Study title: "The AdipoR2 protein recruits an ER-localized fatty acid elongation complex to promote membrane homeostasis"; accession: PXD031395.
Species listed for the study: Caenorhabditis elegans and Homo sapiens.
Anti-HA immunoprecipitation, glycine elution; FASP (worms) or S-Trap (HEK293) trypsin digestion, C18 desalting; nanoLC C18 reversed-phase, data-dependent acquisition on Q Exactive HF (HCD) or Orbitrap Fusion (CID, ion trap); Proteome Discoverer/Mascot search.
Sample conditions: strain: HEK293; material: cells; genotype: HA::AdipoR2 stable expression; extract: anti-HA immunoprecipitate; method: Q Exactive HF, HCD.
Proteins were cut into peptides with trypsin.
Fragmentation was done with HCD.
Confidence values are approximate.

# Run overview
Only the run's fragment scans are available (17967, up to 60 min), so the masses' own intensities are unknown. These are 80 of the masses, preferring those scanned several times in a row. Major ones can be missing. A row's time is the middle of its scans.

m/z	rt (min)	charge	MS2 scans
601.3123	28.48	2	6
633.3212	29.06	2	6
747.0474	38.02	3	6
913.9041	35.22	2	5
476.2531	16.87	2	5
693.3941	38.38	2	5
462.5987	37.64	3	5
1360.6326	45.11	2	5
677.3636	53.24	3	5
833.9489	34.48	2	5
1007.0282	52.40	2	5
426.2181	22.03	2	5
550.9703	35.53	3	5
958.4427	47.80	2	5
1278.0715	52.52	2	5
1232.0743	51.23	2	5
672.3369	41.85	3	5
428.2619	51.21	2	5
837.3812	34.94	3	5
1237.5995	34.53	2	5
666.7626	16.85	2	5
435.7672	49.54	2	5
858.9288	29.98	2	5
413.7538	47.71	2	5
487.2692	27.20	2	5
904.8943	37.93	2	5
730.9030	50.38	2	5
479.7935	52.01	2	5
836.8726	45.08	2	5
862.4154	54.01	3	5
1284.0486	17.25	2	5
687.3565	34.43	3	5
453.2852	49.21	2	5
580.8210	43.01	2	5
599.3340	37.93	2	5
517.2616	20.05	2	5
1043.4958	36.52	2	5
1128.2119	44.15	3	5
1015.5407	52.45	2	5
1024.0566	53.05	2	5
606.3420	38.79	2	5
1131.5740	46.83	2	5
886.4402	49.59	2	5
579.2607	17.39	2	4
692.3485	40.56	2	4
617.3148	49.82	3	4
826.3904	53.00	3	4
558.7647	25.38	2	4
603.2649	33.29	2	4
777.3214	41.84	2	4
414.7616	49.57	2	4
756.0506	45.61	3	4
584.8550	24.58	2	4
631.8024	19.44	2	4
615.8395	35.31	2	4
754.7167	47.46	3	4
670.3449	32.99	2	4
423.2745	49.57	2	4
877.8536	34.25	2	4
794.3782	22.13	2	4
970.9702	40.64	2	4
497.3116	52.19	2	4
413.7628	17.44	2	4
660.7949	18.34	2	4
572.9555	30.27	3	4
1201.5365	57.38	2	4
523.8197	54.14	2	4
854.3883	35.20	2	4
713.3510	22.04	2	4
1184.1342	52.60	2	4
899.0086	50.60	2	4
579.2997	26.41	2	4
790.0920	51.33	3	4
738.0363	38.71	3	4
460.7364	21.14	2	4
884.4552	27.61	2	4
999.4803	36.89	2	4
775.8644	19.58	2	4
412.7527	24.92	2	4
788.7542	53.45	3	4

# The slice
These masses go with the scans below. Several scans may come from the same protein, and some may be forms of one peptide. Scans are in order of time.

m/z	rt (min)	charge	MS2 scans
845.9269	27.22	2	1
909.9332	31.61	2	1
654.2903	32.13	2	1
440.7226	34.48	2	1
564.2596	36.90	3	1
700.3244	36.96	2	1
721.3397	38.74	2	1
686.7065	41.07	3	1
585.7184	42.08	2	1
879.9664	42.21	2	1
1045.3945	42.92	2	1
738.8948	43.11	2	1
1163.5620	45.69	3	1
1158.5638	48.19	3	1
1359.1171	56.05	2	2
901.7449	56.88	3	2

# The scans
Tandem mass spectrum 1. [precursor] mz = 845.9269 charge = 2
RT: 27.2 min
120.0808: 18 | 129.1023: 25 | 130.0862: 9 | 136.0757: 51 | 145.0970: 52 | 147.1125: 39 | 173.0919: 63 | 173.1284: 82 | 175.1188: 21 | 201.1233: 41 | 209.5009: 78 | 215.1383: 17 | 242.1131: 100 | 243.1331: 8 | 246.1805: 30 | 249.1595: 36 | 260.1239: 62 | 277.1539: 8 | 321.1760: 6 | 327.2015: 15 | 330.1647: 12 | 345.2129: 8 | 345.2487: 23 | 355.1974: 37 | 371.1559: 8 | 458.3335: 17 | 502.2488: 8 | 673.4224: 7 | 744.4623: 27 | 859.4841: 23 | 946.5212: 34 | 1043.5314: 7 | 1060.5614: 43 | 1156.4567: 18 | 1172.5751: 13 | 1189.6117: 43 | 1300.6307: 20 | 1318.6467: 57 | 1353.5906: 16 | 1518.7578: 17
Interpretation: TASIEENSDANTLVVK
Probability: 99%
Identified fragments:
y1-18	129.1023
y1-17	130.0862
a2	145.0970
y1	147.1125
b2	173.0919
internal SI-28	173.1284
internal SI	201.1233
internal TL	215.1383
b3-18	242.1131
internal IE	243.1331
y2	246.1805
b3	260.1239
internal SIE	330.1647
y3	345.2487
b4-18	355.1974
y4	458.3335
b5	502.2488
y6	673.4224
y7	744.4623
y8	859.4841
y9	946.5212
y10-17	1043.5314
y10	1060.5614
y11-17	1172.5751
y11	1189.6117
y12-18	1300.6307
y12	1318.6467
y14	1518.7578

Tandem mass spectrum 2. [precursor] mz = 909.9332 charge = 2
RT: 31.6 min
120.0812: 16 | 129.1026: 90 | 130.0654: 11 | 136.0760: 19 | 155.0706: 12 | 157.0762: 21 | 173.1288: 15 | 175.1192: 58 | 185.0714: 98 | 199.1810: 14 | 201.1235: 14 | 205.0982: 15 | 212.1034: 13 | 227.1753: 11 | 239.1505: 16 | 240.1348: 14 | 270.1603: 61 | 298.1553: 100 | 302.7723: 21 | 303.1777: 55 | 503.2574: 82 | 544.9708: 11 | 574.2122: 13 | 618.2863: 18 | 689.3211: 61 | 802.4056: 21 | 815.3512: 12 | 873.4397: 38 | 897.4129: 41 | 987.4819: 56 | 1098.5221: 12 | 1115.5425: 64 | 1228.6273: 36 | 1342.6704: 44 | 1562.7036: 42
Interpretation: KQC[+45.9877]ANLQNAIADAEQR
Probability: 99%
Identified fragments:
y1	175.1192
b2-18	239.1505
b2-17	240.1348
y2	303.1777
y4	503.2574
b5-17	574.2122
y5	618.2863
y6	689.3211
y7	802.4056
b7-17	815.3512
y8	873.4397
y9	987.4819
y10-17	1098.5221
y10	1115.5425
y11	1228.6273
y12	1342.6704
y14	1562.7036

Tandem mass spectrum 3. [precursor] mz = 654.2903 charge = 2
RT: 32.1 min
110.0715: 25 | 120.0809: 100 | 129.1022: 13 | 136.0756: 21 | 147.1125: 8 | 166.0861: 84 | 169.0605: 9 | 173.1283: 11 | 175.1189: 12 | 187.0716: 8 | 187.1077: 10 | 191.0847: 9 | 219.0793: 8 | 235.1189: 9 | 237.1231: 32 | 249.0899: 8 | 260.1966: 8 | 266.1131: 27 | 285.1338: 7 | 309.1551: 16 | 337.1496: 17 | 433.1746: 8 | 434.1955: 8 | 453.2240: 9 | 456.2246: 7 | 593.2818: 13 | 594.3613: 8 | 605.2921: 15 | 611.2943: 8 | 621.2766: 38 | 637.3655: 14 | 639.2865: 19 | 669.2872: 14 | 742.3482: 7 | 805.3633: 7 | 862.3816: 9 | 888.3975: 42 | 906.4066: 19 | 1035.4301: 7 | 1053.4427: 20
Interpretation: EGPAFHPSTM[+15.9949]AF
Probability: 85%
Identified fragments:
immonium H	110.0715
immonium F	120.0809
y1	166.0861
b2-18	169.0605
b2	187.0716
internal M[+15.9949]A-28	191.0847
internal M[+15.9949]A	219.0793
internal HP	235.1189
y2	237.1231
internal TM[+15.9949]	249.0899
b3-18	266.1131
internal FH	285.1338
b4-18	337.1496
internal PSTM[+15.9949]	433.1746
internal PAFH	453.2240
y6-64	605.2921
a6	611.2943
b6-18	621.2766
b6	639.2865
y6	669.2872
y7-64	742.3482
b8-18	805.3633
b9-18	906.4066
b10-18	1053.4427

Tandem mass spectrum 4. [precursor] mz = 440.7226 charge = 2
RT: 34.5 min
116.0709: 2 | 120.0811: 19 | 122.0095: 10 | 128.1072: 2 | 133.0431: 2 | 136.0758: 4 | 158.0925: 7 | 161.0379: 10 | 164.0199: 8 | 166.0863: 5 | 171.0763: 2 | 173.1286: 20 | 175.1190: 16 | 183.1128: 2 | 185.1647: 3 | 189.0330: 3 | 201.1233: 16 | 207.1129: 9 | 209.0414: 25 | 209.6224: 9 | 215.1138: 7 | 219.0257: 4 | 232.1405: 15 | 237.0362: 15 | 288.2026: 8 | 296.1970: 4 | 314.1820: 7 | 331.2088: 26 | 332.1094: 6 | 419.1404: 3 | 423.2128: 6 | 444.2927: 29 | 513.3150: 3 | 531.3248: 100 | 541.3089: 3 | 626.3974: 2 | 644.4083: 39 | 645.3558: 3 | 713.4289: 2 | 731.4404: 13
Interpretation: C[+45.9877]SLSLVGR
Probability: 99%
Identified fragments:
a1	122.0095
y1-17	158.0925
internal SL-28	173.1286
y1	175.1190
internal SL-18	183.1128
internal SL	201.1233
a2	209.0414
y2-17	215.1138
b2-18	219.0257
y2	232.1405
b2	237.0362
y3-17	314.1820
y3	331.2088
b3-18	332.1094
b4-18	419.1404
y4	444.2927
y5-18	513.3150
y5	531.3248
y6-18	626.3974
y6	644.4083
y7-18	713.4289
y7	731.4404

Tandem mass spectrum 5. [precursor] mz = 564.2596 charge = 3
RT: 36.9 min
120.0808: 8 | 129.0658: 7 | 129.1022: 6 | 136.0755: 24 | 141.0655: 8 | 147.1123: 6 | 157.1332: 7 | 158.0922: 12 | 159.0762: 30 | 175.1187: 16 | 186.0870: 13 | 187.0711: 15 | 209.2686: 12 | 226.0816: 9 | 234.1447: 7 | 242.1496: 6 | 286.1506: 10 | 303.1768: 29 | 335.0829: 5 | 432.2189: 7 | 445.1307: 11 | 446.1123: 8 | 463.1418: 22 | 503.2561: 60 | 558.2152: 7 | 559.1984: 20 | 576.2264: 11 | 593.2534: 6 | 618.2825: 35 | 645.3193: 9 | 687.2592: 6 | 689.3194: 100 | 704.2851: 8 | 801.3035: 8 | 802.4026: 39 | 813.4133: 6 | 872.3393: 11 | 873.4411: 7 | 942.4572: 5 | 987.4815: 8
Relative to scan 2, this peptide measures about 128.09 Da lighter. Recurring here: that scan's y1, y2, y4, y5, y6, y7, y8 and y9.
Interpretation: QC[+45.9877]ANLQNAIADAEQR
Probability: 99%
Identified fragments:
y1-17	158.0922
internal AD-28	159.0762
y1	175.1187
internal AN	186.0870
internal AD	187.0711
internal LQ	242.1496
y2-17	286.1506
y2	303.1768
internal C[+45.9877]AN	335.0829
y3	432.2189
b4-18	445.1307
b4-17	446.1123
b4	463.1418
y4	503.2561
b5-18	558.2152
b5-17	559.1984
b5	576.2264
y5	618.2825
b6-17	687.2592
y6	689.3194
b6	704.2851
b7-17	801.3035
y7	802.4026
b8-17	872.3393
y8	873.4411
y9	987.4815

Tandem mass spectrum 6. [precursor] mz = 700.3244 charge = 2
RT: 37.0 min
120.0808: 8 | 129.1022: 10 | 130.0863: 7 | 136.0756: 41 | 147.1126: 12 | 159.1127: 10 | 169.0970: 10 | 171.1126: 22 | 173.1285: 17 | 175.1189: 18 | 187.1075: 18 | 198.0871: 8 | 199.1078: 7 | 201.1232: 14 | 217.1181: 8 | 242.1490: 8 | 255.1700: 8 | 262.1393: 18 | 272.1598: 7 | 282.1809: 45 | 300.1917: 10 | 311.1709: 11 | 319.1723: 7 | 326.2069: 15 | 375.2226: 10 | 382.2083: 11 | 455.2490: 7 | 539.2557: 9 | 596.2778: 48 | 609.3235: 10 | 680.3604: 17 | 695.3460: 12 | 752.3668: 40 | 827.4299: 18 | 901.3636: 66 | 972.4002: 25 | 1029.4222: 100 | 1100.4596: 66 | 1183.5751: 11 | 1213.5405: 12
Interpretation: VSLAGAC[+45.9877]GVGGYGSR
Probability: 99%
Identified fragments:
immonium Y	136.0756
a2	159.1127
b2-18	169.0970
internal SL-28	173.1285
y1	175.1189
b2	187.1075
internal SL	201.1232
internal LAG	242.1490
internal SLA	272.1598
b3-18	282.1809
b3	300.1917
y3	319.1723
y5	539.2557
y6	596.2778
y7	695.3460
y8	752.3668
y9	901.3636
y10	972.4002
y11	1029.4222
y12	1100.4596
y13	1213.5405

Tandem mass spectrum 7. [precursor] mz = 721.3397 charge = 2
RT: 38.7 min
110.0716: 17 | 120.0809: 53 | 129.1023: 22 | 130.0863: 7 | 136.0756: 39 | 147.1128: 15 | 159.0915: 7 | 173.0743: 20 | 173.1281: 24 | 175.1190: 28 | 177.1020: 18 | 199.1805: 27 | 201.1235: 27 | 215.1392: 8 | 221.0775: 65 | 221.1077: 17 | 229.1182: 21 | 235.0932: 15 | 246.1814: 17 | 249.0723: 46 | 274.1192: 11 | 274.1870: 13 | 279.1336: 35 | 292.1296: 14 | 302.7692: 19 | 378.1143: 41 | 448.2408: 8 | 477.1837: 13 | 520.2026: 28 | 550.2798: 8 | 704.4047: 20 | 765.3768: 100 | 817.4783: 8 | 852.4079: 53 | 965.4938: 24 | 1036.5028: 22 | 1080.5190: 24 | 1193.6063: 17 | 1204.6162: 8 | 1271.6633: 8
Interpretation: VC[+45.9877]LDLSPGYSDVK
Probability: 99%
Identified fragments:
y1-18	129.1023
y1-17	130.0863
immonium Y	136.0756
y1	147.1128
internal LS-28	173.1281
internal LS	201.1235
a2	221.0775
internal LD	229.1182
y2	246.1814
b2	249.0723
internal C[+45.9877]LD	378.1143
y4	448.2408
b4	477.1837
internal PGYSD	520.2026
y7	765.3768
y8	852.4079
y9	965.4938
y10	1080.5190
y11	1193.6063

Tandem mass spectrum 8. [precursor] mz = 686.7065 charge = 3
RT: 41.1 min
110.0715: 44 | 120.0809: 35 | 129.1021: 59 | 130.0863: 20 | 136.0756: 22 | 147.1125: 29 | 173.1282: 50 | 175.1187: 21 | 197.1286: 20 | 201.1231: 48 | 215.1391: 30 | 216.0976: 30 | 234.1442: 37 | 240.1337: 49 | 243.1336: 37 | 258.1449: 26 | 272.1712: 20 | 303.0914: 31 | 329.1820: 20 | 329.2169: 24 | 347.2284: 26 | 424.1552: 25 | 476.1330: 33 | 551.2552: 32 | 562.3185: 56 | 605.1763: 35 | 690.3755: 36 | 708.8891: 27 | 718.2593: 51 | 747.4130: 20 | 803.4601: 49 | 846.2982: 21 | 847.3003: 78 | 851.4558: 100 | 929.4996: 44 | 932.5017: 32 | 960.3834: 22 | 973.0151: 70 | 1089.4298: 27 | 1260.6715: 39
Interpretation: ISGVGIDRPPYGVFTINPR
Probability: 99%
Identified fragments:
immonium F	120.0809
immonium Y	136.0756
a2	173.1282
y1	175.1187
b2	201.1231
b3-18	240.1337
b3	258.1449
y2	272.1712
internal TIN	329.1820
y12^2+	708.8891
y6	747.4130
y15^2+	851.4558
y17^2+	929.4996
y18^2+	973.0151
y11	1260.6715

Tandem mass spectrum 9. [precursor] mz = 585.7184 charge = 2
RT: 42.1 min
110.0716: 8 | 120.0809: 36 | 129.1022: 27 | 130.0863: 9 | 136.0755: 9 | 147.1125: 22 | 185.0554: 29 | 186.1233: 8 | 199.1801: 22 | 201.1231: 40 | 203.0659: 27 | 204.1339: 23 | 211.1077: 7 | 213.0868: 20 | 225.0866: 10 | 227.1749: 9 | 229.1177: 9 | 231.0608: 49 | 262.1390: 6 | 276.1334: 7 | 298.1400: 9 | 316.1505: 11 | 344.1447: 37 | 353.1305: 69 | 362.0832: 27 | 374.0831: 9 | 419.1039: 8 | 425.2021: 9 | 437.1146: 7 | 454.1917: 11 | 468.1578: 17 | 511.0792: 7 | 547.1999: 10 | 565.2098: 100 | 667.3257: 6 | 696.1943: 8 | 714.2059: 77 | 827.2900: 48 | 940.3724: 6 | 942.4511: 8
Interpretation: DDILC[+45.9877]PDC[+45.9877]GK
Probability: 99%
Identified fragments:
y1-18	129.1022
y1-17	130.0863
y1	147.1125
y2-18	186.1233
internal IL-28	199.1801
internal DI-28	201.1231
a2	203.0659
y2	204.1339
internal PD	213.0868
internal IL	227.1749
internal DI	229.1177
b2	231.0608
a3	316.1505
b3	344.1447
y3	353.1305
internal C[+45.9877]PD	362.0832
internal PDC[+45.9877]G	419.1039
y4	468.1578
internal C[+45.9877]PDC[+45.9877]	511.0792
y5-18	547.1999
y5	565.2098
y6-18	696.1943
y6	714.2059
y7	827.2900
y8	940.3724

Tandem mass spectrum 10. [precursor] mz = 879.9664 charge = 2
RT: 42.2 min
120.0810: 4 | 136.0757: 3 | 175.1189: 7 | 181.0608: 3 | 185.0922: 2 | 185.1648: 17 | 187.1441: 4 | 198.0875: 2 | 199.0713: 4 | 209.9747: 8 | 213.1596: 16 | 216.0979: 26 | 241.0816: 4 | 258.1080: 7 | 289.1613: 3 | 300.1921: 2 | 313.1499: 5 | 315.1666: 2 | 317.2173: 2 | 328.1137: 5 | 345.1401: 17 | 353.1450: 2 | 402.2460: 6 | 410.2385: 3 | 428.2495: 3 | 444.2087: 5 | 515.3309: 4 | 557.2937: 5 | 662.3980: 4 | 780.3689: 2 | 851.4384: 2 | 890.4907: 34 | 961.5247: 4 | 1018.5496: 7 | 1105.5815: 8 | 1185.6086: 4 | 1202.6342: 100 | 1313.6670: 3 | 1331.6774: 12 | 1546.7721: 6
Interpretation: IVSQEPSGAPMFILNR
Probability: 99%
Identified fragments:
immonium F	120.0810
y1	175.1189
internal PS	185.0922
a2	185.1648
internal SQ-18	198.0875
b2	213.1596
internal SQ	216.0979
internal QE	258.1080
y2	289.1613
b3	300.1921
internal PSGA	313.1499
internal VSQ	315.1666
internal SQE	345.1401
y3	402.2460
b4-18	410.2385
b4	428.2495
internal VSQE	444.2087
y4	515.3309
b5	557.2937
y5	662.3980
y7	890.4907
y8	961.5247
y9	1018.5496
y10	1105.5815
y11-17	1185.6086
y11	1202.6342
y12-18	1313.6670
y12	1331.6774
y14	1546.7721

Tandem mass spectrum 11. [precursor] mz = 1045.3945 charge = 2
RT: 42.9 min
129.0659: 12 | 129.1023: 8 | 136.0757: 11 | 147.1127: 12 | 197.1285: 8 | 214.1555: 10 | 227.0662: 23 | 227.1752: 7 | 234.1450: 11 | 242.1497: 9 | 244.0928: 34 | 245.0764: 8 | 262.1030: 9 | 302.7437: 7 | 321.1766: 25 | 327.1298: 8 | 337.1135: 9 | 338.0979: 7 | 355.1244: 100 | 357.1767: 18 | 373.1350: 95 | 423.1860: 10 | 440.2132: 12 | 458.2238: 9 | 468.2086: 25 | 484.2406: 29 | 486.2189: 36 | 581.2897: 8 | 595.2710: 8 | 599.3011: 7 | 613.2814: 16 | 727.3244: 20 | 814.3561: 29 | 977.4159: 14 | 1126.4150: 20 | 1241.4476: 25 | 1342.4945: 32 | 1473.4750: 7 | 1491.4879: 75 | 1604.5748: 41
Interpretation: EDQLLC[+45.9877]TDC[+45.9877]YSNEYSSK
Probability: 99%
Identified fragments:
y1-18	129.1023
immonium Y	136.0757
y1	147.1127
internal QL-28	214.1555
b2-18	227.0662
internal LL	227.1752
y2	234.1450
internal QL	242.1497
internal DQ	244.0928
b2	245.0764
y3	321.1766
b3-18	355.1244
internal DQL	357.1767
b3	373.1350
a4	458.2238
b4-18	468.2086
y4	484.2406
b4	486.2189
b5-18	581.2897
y5-18	595.2710
b5	599.3011
y5	613.2814
y6	727.3244
y7	814.3561
y8	977.4159
y9	1126.4150
y10	1241.4476
y11	1342.4945
y12-18	1473.4750
y12	1491.4879
y13	1604.5748

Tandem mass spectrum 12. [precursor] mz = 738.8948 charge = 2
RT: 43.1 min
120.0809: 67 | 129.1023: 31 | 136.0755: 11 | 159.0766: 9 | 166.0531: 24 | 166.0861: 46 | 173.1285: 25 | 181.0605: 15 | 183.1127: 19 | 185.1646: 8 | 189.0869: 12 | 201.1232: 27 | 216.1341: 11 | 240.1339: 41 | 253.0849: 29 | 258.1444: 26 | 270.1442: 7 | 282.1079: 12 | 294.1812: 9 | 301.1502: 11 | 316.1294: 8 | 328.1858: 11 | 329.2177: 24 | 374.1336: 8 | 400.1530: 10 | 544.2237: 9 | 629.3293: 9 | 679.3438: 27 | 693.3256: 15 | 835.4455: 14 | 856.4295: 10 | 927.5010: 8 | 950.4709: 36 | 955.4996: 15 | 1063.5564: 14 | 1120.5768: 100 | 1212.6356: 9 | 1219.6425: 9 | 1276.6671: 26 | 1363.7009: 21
Compared with scan 8, this peptide measures about 581.32 Da lighter. Recurring here: scan 8's b2 and b3. Moved by the same mass: scan 8's y6 to 166.0861 (y1 here), y11 to 679.3438 (y6 here).
Interpretation: ISGVGIDRPPYGVF
Probability: 99%
Identified fragments:
immonium F	120.0809
immonium Y	136.0755
y1	166.0861
a2	173.1285
b2-18	183.1127
b2	201.1232
b3-18	240.1339
b3	258.1444
internal SGVG	301.1502
y6	679.3438
y7	835.4455
y8	950.4709
y9	1063.5564
y10	1120.5768
b12	1212.6356
y11	1219.6425
y12	1276.6671
y13	1363.7009

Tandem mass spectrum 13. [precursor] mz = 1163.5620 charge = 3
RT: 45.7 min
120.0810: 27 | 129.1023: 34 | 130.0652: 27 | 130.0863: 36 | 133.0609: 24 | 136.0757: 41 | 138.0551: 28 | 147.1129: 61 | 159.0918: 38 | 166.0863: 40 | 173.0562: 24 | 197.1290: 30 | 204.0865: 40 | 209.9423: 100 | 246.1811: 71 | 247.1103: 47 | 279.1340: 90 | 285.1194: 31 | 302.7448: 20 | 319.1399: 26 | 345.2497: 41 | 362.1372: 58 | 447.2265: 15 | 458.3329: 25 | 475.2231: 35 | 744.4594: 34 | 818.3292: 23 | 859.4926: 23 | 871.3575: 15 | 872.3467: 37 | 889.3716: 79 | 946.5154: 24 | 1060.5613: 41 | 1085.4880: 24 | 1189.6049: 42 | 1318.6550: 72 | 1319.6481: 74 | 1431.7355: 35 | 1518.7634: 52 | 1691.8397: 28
Interpretation: VM[+15.9949]DINDNAPVFSQSVYTASIEENSDANTLVVK at M+2
Probability: 98%
Identified fragments:
immonium F	120.0810
y1-18	129.1023
y1-17	130.0863
immonium Y	136.0757
y1	147.1129
internal PV	197.1290
y2	246.1811
b2	247.1103
y3	345.2497
b3	362.1372
a4	447.2265
y4	458.3329
b4	475.2231
y7	744.4594
b7	818.3292
y8	859.4926
b8-18	871.3575
b8-17	872.3467
b8	889.3716
y9	946.5154
y10	1060.5613
b10	1085.4880
y11	1189.6049
y12	1318.6550
y12 isotope	1319.6481
y13	1431.7355
y14	1518.7634

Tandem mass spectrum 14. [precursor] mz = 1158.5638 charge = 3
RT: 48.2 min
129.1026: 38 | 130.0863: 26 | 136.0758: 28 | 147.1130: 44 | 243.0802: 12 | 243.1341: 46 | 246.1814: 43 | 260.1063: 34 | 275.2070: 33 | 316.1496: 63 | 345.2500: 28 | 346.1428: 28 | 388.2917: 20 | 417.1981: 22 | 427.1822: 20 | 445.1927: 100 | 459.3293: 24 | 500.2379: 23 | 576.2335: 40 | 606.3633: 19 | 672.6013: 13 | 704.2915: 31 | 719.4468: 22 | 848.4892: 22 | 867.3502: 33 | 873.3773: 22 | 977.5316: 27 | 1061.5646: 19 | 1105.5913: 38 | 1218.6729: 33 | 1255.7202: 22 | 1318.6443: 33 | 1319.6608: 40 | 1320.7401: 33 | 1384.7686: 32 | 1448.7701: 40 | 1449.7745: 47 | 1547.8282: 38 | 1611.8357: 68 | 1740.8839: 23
Interpretation: VMDINDNAPVFSQSVYTASIEENSDANTLVVK at M+3
Probability: 60%
Identified fragments:
y1-18	129.1026
y1-17	130.0863
immonium Y	136.0758
y1	147.1130
y2	246.1814
y3	345.2500
b3	346.1428
b8	873.3773
y12	1318.6443

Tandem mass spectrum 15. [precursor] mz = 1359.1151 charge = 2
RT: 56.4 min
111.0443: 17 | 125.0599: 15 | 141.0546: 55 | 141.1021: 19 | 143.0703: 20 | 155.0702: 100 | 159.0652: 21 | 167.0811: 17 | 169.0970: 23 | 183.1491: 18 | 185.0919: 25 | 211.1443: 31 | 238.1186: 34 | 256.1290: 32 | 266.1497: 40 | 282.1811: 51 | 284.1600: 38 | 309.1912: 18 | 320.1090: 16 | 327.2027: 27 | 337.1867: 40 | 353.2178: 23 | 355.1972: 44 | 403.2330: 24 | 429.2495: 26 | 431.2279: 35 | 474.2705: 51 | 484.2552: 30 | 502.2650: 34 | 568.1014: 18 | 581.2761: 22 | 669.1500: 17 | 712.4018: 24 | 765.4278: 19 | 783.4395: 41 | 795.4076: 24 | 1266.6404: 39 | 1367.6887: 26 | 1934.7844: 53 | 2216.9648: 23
Interpretation: unknown

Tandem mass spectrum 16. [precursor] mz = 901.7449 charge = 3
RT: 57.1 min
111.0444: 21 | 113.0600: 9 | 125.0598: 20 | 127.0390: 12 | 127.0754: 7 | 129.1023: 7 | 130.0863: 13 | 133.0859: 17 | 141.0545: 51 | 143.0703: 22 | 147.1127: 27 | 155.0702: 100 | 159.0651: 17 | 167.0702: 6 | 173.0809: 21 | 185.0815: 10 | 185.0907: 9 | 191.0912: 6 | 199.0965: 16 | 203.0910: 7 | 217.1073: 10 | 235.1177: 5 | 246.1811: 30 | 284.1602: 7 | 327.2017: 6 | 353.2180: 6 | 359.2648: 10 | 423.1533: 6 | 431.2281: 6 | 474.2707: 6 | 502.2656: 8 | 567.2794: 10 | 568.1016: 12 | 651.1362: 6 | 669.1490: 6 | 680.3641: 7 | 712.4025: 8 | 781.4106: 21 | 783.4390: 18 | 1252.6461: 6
Interpretation: APSVFPLAPC[+45.9877]C[+45.9877]GDTPSSTVTLGC[+47.9847]LVK
Probability: 40%
Identified fragments:
y1-18	129.1023
y1-17	130.0863
y1	147.1127
y2	246.1811
internal PSV	284.1602
y3	359.2648
internal TLGC[+47.9847]	423.1533
internal PSVF	431.2281
a5	474.2707
b5	502.2656
y5	567.2794
internal PC[+45.9877]C[+45.9877]GD	568.1016
internal PC[+45.9877]C[+45.9877]GDT	669.1490
y6	680.3641
b7	712.4025
y7	781.4106
b8	783.4390
y12	1252.6461

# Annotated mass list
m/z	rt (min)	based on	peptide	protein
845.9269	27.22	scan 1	TASIEENSDANTLVVK	DSG4
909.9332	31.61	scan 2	KQC[+45.9877]ANLQNAIADAEQR	KRT5 (or a close relative), a contaminant
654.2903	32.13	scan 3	EGPAFHPSTM[+15.9949]AF	DSG4
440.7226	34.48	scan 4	C[+45.9877]SLSLVGR	FHL2
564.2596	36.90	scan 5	QC[+45.9877]ANLQNAIADAEQR	KRT5 (or a close relative), a contaminant
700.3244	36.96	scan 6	VSLAGAC[+45.9877]GVGGYGSR	KRT5 (or a close relative), a contaminant
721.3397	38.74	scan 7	VC[+45.9877]LDLSPGYSDVK	A2ML1
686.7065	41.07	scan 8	ISGVGIDRPPYGVFTINPR	DSG4
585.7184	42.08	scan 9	DDILC[+45.9877]PDC[+45.9877]GK	FHL2
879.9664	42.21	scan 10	IVSQEPSGAPMFILNR	DSG4
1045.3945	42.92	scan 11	EDQLLC[+45.9877]TDC[+45.9877]YSNEYSSK	FHL2
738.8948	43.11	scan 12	ISGVGIDRPPYGVF	DSG4
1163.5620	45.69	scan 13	VM[+15.9949]DINDNAPVFSQSVYTASIEENSDANTLVVK at M+2	DSG4
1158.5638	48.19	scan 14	VMDINDNAPVFSQSVYTASIEENSDANTLVVK at M+3 (uncertain)	DSG4, if the peptide is right
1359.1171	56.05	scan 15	unknown	-
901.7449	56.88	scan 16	APSVFPLAPC[+45.9877]C[+45.9877]GDTPSSTVTLGC[+47.9847]LVK (only a guess)	-

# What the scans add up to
- Scans 1, 3, 8, 10, 12 and 13: 6 peptides of Desmoglein-4 (DSG4, Q86SJ6). These scans cover residues 87-105, 147-178, 198-213 and 381-392 of its 1040 residues. Scan 14 may belong here too.
- Scans 2, 5 and 6: 3 peptides of Keratin, type II cytoskeletal 5 (KRT5, P13647), a common contaminant. These scans cover residues 49-63 and 405-420 of its 590 residues.
- Scans 4, 9 and 11: 3 peptides of Four and a half LIM domains protein 2 (FHL2, Q14192). These scans cover residues 84-100, 254-261 and 268-277 of its 279 residues.